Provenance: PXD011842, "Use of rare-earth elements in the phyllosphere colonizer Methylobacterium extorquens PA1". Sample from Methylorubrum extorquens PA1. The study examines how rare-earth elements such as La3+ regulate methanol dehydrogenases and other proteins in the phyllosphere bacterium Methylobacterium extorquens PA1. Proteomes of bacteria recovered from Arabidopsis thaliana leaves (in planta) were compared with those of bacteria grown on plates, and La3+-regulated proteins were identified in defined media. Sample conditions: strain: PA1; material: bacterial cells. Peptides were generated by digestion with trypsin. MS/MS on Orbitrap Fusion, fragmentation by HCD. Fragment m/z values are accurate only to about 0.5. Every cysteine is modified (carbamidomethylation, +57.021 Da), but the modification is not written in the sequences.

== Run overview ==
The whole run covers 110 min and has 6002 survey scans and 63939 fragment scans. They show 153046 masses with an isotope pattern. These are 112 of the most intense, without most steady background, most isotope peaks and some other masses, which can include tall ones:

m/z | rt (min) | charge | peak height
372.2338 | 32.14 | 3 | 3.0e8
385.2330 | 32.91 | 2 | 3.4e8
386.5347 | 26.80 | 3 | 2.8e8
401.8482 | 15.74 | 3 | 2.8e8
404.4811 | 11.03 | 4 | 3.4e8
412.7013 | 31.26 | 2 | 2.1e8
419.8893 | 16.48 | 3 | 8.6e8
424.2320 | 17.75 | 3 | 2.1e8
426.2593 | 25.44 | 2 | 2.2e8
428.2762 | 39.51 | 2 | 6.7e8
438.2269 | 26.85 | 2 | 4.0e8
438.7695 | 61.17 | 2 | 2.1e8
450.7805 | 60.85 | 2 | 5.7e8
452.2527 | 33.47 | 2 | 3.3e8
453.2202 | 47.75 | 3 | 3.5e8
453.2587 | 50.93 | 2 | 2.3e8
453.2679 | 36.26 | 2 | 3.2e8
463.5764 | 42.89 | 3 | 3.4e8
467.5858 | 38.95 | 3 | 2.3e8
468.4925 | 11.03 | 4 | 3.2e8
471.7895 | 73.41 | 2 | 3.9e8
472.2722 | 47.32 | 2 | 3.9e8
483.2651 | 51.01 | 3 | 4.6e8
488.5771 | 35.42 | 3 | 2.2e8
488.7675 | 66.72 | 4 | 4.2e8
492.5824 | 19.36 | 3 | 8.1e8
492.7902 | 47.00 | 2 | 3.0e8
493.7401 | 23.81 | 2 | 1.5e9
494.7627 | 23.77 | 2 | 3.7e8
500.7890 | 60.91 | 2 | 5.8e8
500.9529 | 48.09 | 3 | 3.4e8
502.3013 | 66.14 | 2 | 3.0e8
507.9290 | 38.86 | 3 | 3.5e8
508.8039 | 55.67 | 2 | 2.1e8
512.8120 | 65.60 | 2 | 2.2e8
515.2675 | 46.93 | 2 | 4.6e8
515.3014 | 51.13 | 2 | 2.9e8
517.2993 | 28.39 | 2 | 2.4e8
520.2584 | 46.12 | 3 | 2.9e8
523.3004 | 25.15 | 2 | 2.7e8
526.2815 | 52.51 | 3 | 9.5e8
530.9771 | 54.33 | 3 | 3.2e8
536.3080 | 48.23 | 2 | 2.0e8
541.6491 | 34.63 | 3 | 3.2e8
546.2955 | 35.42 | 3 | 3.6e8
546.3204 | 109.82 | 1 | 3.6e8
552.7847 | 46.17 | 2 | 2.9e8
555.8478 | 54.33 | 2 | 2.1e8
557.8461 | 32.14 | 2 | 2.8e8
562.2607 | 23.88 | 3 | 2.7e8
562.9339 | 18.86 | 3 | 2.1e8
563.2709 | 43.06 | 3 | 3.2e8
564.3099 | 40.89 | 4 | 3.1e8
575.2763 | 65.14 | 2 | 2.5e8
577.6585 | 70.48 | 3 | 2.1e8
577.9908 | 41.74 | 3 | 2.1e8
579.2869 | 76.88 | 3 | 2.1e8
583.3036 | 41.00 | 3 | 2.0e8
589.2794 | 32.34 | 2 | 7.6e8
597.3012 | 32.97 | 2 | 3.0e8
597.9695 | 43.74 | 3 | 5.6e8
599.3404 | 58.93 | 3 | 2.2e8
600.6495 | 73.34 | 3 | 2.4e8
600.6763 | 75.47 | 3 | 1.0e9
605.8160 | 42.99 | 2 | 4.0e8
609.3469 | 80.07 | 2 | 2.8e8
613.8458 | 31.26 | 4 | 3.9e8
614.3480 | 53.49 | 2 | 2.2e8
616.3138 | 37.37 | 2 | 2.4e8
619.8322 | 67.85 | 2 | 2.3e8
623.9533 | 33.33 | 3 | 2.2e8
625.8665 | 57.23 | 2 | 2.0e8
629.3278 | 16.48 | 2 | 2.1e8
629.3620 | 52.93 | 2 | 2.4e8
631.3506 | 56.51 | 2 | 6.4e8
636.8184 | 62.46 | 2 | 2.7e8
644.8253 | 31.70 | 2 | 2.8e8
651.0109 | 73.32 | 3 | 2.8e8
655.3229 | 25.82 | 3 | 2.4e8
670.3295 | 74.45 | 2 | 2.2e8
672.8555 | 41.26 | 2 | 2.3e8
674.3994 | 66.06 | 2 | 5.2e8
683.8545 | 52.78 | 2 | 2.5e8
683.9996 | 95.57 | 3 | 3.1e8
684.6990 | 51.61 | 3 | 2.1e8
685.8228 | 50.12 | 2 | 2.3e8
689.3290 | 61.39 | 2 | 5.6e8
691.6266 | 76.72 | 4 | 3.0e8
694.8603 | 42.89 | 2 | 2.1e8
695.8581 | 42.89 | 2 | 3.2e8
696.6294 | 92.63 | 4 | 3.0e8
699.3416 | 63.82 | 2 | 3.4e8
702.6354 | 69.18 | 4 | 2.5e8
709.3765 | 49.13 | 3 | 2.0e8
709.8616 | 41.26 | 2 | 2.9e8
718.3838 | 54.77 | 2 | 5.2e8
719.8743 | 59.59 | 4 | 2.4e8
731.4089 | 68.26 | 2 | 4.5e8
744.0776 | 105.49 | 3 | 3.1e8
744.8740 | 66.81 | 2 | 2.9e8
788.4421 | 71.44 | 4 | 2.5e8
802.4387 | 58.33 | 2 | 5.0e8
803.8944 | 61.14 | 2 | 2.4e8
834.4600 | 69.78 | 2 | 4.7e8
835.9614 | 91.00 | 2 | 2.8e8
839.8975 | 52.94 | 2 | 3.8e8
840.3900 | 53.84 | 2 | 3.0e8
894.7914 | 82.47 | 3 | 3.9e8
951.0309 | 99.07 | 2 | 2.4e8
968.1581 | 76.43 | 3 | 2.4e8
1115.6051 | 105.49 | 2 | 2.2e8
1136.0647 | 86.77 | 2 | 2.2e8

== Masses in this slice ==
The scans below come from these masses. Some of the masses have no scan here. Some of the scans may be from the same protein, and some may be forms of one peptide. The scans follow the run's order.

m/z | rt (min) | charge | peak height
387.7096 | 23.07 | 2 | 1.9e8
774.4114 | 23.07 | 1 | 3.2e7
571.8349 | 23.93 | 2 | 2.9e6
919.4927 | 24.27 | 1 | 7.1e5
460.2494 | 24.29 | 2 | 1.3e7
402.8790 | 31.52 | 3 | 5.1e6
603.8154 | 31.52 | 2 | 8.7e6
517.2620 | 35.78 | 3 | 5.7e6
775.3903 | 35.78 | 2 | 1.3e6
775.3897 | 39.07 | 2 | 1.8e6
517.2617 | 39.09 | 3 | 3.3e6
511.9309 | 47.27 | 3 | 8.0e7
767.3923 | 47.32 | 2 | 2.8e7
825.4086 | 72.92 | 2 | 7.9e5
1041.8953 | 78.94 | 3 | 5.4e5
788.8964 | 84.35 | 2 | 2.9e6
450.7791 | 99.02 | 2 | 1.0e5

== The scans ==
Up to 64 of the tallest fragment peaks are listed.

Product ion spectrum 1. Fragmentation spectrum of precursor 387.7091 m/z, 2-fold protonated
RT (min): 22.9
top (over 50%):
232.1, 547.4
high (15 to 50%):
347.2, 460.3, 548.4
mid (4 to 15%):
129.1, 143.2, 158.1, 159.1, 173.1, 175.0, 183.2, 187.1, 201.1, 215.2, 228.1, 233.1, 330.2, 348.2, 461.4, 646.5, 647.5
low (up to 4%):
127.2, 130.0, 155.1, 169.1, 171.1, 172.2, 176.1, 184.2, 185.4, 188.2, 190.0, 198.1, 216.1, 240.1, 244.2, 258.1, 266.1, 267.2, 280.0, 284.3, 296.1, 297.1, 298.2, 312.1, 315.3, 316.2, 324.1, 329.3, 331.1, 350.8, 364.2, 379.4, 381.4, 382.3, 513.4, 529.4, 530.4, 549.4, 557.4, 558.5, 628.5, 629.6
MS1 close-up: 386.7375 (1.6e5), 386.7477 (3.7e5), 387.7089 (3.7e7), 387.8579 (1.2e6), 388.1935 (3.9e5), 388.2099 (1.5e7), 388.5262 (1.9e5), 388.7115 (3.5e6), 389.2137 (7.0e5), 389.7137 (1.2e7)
Best hit: GAVSLDGR, probability 99%
Assigned peaks:
- 129.1: b2
- 158.1: y1-NH3
- 175.0: y1
- 215.2: y2-NH3
- 228.1: b3
- 232.1: y2
- 315.3: b4
- 330.2: y3-NH3
- 347.2: y3
- 460.3: y4
- 461.4: y4 isotope
- 529.4: y5-H2O
- 547.4: y5
- 548.4: y5 isotope
- 646.5: y6

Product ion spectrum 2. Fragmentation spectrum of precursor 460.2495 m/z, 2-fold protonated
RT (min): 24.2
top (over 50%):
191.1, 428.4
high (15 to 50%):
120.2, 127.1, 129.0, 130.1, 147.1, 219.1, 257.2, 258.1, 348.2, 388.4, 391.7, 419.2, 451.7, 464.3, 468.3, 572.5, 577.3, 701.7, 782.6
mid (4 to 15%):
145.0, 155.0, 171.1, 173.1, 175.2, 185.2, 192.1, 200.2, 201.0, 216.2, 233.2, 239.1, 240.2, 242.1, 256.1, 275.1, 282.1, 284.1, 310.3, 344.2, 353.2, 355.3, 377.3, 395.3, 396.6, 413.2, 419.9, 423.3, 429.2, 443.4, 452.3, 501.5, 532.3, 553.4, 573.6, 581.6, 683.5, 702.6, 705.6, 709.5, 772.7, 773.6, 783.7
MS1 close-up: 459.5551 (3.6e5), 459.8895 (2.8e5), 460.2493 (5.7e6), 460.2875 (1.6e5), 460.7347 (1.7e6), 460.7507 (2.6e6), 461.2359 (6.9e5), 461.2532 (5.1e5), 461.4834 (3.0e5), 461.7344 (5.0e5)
Best hit: M[Oxidation]AEALIQK, probability 99%
Assigned peaks:
- 120.2: a1
- 147.1: y1
- 191.1: a2
- 219.1: b2
- 257.2: y2-H2O
- 275.1: y2
- 348.2: b3
- 388.4: y3
- 419.2: b4
- 501.5: y4
- 532.3: b5
- 572.5: y5
- 573.6: y5 isotope
- 683.5: y6-H2O

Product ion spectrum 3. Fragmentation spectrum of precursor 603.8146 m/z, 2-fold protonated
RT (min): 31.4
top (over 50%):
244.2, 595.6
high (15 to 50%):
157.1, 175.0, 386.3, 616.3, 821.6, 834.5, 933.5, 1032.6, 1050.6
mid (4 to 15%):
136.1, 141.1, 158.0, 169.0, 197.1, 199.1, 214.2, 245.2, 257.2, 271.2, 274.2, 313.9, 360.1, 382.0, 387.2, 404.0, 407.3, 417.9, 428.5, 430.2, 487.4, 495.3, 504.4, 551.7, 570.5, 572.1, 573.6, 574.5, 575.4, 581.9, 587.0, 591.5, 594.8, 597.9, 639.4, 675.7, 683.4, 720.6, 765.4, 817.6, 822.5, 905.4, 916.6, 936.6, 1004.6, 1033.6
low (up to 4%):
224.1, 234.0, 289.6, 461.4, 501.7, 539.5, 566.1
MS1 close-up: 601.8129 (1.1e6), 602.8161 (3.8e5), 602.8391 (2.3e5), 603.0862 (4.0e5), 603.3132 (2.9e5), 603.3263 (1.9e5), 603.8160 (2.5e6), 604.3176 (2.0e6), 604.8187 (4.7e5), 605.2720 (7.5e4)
Best hit: RNDTEFAVVR, probability 99%
Assigned peaks:
- 175.0: y1
- 257.2: y2-NH3
- 271.2: b2
- 274.2: y2
- 386.3: b3
- 387.2: b3 isotope
- 417.9: b7++
- 487.4: b4
- 591.5: y5
- 594.8: precursor-H2O++
- 616.3: b5
- 720.6: y6
- 821.6: y7
- 822.5: y7 isotope
- 834.5: b7
- 916.6: b8-NH3
- 933.5: b8
- 936.6: y8
- 1004.6: a9
- 1032.6: b9
- 1050.6: y9

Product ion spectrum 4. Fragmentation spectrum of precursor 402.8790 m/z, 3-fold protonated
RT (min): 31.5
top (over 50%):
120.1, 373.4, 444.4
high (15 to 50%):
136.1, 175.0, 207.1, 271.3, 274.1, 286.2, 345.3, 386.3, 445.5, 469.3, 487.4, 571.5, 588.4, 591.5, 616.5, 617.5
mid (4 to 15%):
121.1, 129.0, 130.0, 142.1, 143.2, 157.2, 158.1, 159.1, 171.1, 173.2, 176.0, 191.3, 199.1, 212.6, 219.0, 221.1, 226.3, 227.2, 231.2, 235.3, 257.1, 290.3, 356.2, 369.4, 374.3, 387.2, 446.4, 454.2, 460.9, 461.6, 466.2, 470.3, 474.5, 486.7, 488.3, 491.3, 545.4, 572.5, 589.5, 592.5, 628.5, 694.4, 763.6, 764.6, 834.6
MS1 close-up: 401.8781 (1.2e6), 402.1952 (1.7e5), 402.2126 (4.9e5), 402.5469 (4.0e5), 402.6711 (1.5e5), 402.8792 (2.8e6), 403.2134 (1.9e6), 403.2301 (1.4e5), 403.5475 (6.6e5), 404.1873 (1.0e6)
The same neutral mass as scan 3, in a different charge state and at about the same time. Recurring here: that scan's b2, b3, b4, b5, b7 and y5.
Best hit: RNDTEFAVVR, probability 99%
Assigned peaks:
- 120.1: imm F
- 136.1: b2++
- 157.2: y1-H2O
- 271.3: b2
- 373.4: y3
- 374.3: y3 isotope
- 386.3: b3
- 387.2: b3 isotope
- 444.4: y4
- 445.5: y4 isotope
- 487.4: b4
- 488.3: b4 isotope
- 591.5: y5
- 592.5: y5 isotope
- 616.5: b5
- 763.6: b6
- 834.6: b7

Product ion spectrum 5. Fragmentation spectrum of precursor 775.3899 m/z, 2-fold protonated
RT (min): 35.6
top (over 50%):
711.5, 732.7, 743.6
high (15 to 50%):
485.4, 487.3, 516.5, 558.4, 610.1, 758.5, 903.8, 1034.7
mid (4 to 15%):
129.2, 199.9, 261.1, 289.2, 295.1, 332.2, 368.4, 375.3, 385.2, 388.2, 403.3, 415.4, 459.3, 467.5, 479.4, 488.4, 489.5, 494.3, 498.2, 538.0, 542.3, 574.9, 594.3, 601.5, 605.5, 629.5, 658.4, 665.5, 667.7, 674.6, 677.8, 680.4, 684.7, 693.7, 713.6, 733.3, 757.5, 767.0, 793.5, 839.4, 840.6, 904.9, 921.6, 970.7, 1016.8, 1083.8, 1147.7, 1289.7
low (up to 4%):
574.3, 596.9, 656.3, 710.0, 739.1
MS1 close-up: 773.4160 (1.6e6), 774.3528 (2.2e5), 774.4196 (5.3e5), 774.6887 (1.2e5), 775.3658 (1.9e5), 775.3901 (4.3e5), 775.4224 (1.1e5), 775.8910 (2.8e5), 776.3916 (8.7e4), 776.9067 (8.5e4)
Best hit: MAEALIQKADAM[Oxidation]GGK, probability 99%
Assigned peaks:
- 129.2: y1-H2O
- 261.1: y3
- 332.2: b3
- 375.3: a4
- 385.2: b4-H2O
- 403.3: b4
- 479.4: y5
- 516.5: b5
- 594.3: y6
- 601.5: a6
- 610.1: y12++
- 629.5: b6
- 665.5: y7
- 710.0: y14++
- 757.5: b7
- 793.5: y8
- 921.6: y9
- 1034.7: y10
- 1147.7: y11
- 1289.7: b12

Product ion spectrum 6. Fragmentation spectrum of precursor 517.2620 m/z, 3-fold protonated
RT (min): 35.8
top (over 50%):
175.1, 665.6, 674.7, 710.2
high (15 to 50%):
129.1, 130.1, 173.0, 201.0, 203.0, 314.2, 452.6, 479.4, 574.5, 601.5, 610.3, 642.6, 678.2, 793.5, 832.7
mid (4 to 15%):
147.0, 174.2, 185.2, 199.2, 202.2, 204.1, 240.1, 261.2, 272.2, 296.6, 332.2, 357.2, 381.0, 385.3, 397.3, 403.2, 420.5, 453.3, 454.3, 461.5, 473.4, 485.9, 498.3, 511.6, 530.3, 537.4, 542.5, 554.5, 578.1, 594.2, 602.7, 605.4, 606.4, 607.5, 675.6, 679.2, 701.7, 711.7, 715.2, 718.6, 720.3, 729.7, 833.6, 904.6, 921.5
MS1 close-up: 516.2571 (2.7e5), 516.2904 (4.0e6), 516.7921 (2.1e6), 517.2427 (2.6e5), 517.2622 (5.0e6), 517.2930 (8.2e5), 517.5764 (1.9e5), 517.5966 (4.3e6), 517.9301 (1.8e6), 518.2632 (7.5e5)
The same neutral mass as scan 5, in a different charge state and at about the same time. Shared peaks include scan 5's b4, y3, y5, y6, y8, y9, y12++ and y14++.
Best hit: MAEALIQKADAM[Oxidation]GGK, probability 99%
Assigned peaks:
- 129.1: y1-H2O
- 130.1: y1-NH3
- 175.1: a2
- 185.2: b2-H2O
- 203.0: b2
- 261.2: y3
- 314.2: b3-H2O
- 332.2: b3
- 385.3: b4-H2O
- 397.3: y8++
- 403.2: b4
- 461.5: y9++
- 479.4: y5
- 498.3: b5-H2O
- 511.6: precursor-H2O+++
- 574.5: y11++
- 594.2: y6
- 610.3: y12++
- 674.7: y13++
- 710.2: y14++
- 793.5: y8
- 921.5: y9

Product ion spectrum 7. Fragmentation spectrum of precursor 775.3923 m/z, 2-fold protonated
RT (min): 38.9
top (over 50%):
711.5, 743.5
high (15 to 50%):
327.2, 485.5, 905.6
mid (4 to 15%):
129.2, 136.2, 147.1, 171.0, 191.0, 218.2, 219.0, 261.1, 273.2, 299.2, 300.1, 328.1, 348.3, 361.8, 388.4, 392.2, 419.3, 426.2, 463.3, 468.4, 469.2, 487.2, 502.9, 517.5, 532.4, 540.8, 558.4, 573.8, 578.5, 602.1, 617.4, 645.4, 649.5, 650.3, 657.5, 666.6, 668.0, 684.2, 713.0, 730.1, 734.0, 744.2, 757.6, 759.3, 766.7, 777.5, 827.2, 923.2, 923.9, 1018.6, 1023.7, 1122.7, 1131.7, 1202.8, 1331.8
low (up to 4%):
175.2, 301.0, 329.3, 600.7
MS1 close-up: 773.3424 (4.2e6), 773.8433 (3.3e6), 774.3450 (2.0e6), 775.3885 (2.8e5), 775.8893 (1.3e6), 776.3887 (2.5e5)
Compared with scan 2, this peptide measures about 630.29 Da heavier. Recurring here: scan 2's b2, b3, b4, b5 and y1. Moved by the same mass: scan 2's y2 to 905.6 (y9 here), y3 to 1018.6 (y10 here), y4 to 1131.7 (y11 here), y5 to 1202.8 (y12 here).
Best hit: M[Oxidation]AEALIQKADAMGGK, probability 99%
Assigned peaks:
- 129.2: y1-H2O
- 147.1: y1
- 191.0: a2
- 219.0: b2
- 261.1: y3
- 348.3: b3
- 392.2: y4
- 419.3: b4
- 463.3: y5
- 487.2: b9++
- 532.4: b5
- 578.5: y6
- 602.1: y12++
- 617.4: a6
- 645.4: b6
- 649.5: y7
- 666.6: y13++
- 759.3: y8-H2O
- 766.7: precursor-H2O++
- 777.5: y8
- 905.6: y9
- 1018.6: y10
- 1131.7: y11
- 1202.8: y12
- 1331.8: y13

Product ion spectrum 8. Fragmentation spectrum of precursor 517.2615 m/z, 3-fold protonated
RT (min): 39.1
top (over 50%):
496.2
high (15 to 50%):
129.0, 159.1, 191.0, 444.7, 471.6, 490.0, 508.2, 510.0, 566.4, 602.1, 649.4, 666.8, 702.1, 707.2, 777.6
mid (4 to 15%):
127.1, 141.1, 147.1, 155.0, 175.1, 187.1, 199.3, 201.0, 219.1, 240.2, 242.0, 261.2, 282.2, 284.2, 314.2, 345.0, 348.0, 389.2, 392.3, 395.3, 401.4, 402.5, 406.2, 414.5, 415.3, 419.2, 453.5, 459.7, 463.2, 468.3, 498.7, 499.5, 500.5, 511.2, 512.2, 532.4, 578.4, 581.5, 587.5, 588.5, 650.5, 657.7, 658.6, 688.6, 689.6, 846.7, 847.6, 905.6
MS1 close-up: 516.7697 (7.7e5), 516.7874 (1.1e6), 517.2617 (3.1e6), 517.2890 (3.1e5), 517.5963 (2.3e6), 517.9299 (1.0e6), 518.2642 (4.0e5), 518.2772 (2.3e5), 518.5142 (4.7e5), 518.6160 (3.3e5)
The same neutral mass as scan 7, at another charge and at about the same time. Recurring here: scan 7's y4, y5, y6, y7, y8, y9, y12++ and y13++.
Best hit: M[Oxidation]AEALIQKADAMGGK, probability 99%
Assigned peaks:
- 147.1: y1
- 219.1: b2
- 261.2: y3
- 389.2: y8++
- 392.3: y4
- 419.2: b4
- 453.5: y9++
- 463.2: y5
- 510.0: y10++
- 532.4: b5
- 566.4: y11++
- 578.4: y6
- 602.1: y12++
- 649.4: y7
- 650.5: y7 isotope
- 666.8: y13++
- 702.1: y14++
- 777.6: y8
- 905.6: y9

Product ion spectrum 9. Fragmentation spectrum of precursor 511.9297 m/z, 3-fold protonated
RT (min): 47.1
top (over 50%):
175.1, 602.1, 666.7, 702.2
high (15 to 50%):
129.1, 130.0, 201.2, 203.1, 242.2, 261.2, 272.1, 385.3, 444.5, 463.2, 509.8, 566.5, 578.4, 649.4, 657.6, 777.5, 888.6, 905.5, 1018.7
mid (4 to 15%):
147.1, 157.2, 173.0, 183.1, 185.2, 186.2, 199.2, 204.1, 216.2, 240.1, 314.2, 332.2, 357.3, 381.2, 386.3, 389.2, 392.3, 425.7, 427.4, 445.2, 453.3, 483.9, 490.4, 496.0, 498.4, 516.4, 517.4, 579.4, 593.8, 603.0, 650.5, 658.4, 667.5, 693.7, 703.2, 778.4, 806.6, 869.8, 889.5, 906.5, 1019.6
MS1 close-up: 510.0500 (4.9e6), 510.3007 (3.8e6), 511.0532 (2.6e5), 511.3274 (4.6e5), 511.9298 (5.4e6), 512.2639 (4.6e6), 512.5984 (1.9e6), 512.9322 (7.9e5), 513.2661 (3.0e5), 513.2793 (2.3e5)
Relative to scan 8, the neutral mass is about 16.00 Da lighter. Shared peaks include scan 8's y8++, y9, y9++, y10++, y11++, y12++, y13++ and y14++. Moved by the same mass: scan 8's b2 to 203.1, b5 to 516.4.
Best hit: MAEALIQKADAMGGK, probability 99%
Assigned peaks:
- 147.1: y1
- 175.1: a2
- 185.2: b2-H2O
- 203.1: b2
- 261.2: y3
- 314.2: b3-H2O
- 332.2: b3
- 385.3: b4-H2O
- 386.3: b4-H2O isotope
- 389.2: y8++
- 392.3: y4
- 453.3: y9++
- 463.2: y5
- 498.4: b5-H2O
- 509.8: y10++
- 516.4: b5
- 566.5: y11++
- 578.4: y6
- 579.4: y6 isotope
- 602.1: y12++
- 649.4: y7
- 650.5: y7 isotope
- 657.6: y13-H2O++ or b13-NH3++
- 666.7: y13++
- 702.2: y14++
- 777.5: y8
- 778.4: y8 isotope
- 905.5: y9
- 906.5: y9 isotope
- 1018.7: y10
- 1019.6: y10 isotope

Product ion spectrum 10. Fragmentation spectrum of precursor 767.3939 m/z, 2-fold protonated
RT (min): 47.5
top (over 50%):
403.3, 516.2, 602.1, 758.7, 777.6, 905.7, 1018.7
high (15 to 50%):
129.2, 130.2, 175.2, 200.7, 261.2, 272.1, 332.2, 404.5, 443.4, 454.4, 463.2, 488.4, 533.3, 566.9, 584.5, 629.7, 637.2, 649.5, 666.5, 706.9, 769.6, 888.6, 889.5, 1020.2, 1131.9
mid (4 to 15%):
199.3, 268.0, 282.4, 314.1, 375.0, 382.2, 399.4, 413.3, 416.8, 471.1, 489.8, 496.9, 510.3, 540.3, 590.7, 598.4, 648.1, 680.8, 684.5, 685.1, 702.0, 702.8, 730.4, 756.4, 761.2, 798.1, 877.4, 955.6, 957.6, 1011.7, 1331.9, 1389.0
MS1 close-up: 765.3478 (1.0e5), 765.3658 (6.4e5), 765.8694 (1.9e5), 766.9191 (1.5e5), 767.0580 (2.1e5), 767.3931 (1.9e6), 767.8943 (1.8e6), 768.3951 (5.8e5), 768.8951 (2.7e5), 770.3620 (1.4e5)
The same neutral mass as scan 9, at another charge and at about the same time. Recurring here: scan 9's y5, y7, y8, y9, y10, y12++, y13++ and y14++.
Best hit: MAEALIQKADAMGGK, probability 99%
Assigned peaks:
- 129.2: y1-H2O
- 175.2: a2
- 261.2: y3
- 332.2: b3
- 403.3: b4
- 463.2: y5
- 488.4: a5
- 516.2: b5
- 602.1: y12++
- 649.5: y7
- 666.5: y13++
- 702.0: y14++
- 758.7: precursor-H2O++
- 777.6: y8
- 888.6: y9-NH3
- 905.7: y9
- 1018.7: y10
- 1131.9: y11
- 1331.9: y13

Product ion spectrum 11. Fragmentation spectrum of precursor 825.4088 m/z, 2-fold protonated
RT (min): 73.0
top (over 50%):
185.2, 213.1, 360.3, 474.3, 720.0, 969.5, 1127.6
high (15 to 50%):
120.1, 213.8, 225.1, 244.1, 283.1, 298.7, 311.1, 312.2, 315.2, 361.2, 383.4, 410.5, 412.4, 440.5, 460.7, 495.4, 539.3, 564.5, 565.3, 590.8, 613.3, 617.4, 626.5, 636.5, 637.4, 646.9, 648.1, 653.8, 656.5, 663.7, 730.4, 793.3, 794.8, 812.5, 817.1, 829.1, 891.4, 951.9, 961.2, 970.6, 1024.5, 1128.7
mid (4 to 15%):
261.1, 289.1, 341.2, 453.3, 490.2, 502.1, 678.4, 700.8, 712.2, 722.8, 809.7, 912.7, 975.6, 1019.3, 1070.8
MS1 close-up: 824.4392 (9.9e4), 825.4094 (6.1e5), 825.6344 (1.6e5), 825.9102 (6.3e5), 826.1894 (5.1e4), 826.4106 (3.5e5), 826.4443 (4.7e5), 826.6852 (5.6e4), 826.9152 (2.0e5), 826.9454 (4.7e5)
Best hit: VLFYGTGGFAYGAGGGR, probability 99%
Assigned peaks:
- 120.1: imm F
- 185.2: a2
- 213.1: b2
- 360.3: b3
- 474.3: y6
- 495.4: a4
- 564.5: y13++
- 637.4: y7
- 969.5: y11
- 970.6: y11 isotope
- 1127.6: y13
- 1128.7: y13 isotope

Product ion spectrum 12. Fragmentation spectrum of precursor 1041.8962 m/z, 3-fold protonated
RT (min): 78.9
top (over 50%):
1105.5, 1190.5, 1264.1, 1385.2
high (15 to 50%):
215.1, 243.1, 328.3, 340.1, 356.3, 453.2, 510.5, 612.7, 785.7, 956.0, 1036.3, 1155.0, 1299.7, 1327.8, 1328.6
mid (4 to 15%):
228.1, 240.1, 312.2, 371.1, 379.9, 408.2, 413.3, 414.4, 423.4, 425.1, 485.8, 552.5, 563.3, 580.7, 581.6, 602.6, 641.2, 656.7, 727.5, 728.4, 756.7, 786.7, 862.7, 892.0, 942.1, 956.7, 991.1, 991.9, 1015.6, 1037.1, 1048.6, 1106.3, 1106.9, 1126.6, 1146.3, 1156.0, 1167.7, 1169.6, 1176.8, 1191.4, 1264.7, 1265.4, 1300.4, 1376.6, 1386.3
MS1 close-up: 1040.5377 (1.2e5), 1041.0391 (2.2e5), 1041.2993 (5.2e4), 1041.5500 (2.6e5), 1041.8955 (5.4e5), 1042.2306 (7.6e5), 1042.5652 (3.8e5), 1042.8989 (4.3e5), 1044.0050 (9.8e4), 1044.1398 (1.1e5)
Best hit: GGGALNGAFAVNNAGAVIGTTSPGVIVVSGPSRR, probability 99%
Assigned peaks:
- 215.1: a4
- 243.1: b4
- 328.3: a5
- 356.3: b5
- 379.9: y7++
- 453.2: b6-NH3
- 485.8: y9++
- 641.2: y6-H2O
- 727.5: b9-H2O
- 785.7: y16++
- 942.1: b22-H2O++
- 956.0: y20++
- 991.1: y21++
- 1036.3: precursor-H2O+++
- 1048.6: y22++
- 1105.5: y23++
- 1155.0: y24++
- 1190.5: y25++
- 1264.1: y26++
- 1299.7: y27++
- 1327.8: y28++
- 1385.2: y29++

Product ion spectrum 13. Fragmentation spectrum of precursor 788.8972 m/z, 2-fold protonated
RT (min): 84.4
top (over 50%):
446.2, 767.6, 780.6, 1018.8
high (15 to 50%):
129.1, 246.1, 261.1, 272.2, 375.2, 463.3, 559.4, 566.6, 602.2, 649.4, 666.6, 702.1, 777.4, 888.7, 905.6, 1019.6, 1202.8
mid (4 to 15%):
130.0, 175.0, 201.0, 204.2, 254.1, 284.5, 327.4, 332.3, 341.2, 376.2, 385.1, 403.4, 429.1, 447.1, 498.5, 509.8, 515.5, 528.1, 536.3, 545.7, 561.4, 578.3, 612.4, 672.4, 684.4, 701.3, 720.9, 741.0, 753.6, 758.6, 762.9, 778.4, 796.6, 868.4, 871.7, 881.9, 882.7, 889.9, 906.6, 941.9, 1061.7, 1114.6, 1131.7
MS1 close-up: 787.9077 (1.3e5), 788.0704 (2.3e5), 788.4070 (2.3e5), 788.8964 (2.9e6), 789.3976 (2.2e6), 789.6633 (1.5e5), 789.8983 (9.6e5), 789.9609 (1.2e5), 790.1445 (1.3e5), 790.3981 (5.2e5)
Compared with scan 10, the neutral mass is about 43.01 Da heavier. Shared peaks include that scan's y7, y8, y9, y10, y11, y12++, y13++ and y14++. Moved by the same mass: that scan's b3 to 375.2, b4 to 446.2, b5 to 559.4.
Best hit: [Carbamyl]-MAEALIQKADAMGGK, probability 90%
Assigned peaks:
- 129.1: y1-H2O
- 175.0: b1
- 204.2: y2
- 246.1: b2
- 261.1: y3
- 375.2: b3
- 376.2: b3 isotope
- 446.2: b4
- 447.1: b4 isotope
- 463.3: y5
- 509.8: y10++
- 559.4: b5
- 561.4: y6-NH3
- 566.6: y11++
- 578.3: y6
- 602.2: y12++
- 649.4: y7
- 666.6: y13++
- 672.4: b6
- 702.1: y14++
- 777.4: y8
- 778.4: y8 isotope
- 905.6: y9
- 906.6: y9 isotope
- 1018.8: y10
- 1019.6: y10 isotope
- 1114.6: b10
- 1131.7: y11
- 1202.8: y12

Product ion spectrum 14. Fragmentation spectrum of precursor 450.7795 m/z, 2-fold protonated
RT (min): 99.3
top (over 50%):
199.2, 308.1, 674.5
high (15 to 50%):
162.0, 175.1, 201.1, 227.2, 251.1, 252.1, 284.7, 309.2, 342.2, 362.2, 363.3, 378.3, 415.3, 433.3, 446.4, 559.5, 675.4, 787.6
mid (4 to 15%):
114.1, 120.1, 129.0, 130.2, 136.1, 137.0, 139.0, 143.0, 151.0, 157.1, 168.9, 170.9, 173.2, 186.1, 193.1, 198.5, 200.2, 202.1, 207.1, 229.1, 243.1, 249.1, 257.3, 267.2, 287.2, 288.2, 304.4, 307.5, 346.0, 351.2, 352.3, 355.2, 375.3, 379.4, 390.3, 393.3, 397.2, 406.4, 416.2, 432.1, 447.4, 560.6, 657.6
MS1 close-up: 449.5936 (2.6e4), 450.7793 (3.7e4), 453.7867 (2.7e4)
Best hit: LIDIASIR, probability 99%
Assigned peaks:
- 175.1: y1
- 199.2: a2
- 227.2: b2
- 342.2: b3
- 375.3: y3
- 446.4: y4
- 447.4: y4 isotope
- 559.5: y5
- 674.5: y6
- 675.4: y6 isotope
- 787.6: y7

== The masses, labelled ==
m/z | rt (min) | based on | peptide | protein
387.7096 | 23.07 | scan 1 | GAVSLDGR | mclA
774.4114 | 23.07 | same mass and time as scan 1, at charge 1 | GAVSLDGR | mclA
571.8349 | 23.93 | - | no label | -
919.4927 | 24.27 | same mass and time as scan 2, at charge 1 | M[Oxidation]AEALIQK | mclA
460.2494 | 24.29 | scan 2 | M[Oxidation]AEALIQK | mclA
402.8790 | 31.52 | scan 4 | RNDTEFAVVR | Porin (A0A1S1P3A5)
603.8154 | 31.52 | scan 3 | RNDTEFAVVR | Porin (A0A1S1P3A5)
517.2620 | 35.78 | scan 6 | MAEALIQKADAM[Oxidation]GGK | mclA
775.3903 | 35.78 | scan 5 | MAEALIQKADAM[Oxidation]GGK | mclA
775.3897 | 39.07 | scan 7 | M[Oxidation]AEALIQKADAMGGK | mclA
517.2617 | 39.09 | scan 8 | M[Oxidation]AEALIQKADAMGGK | mclA
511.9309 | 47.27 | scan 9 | MAEALIQKADAMGGK | mclA
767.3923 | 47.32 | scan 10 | MAEALIQKADAMGGK | mclA
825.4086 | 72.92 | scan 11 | VLFYGTGGFAYGAGGGR | Porin (A0A1S1P3A5)
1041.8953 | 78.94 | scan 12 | GGGALNGAFAVNNAGAVIGTTSPGVIVVSGPSRR | Porin (A0A1S1P3A5)
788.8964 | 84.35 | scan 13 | [Carbamyl]-MAEALIQKADAMGGK | mclA
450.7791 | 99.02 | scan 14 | LIDIASIR | mclA

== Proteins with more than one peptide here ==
- Scans 1, 2, 5, 6, 7, 8, 9, 10, 13 and 14: 4 peptides of CoA ester lyase (mclA, P71503, Methylorubrum extorquens). These scans cover residues 294-324 of its 324 residues.
- Scans 3, 4, 11 and 12: 3 peptides of Porin (BK022_18035, A0A1S1P3A5, Methylorubrum extorquens). These scans cover residues 174-190 and 244-286 of its 296 residues.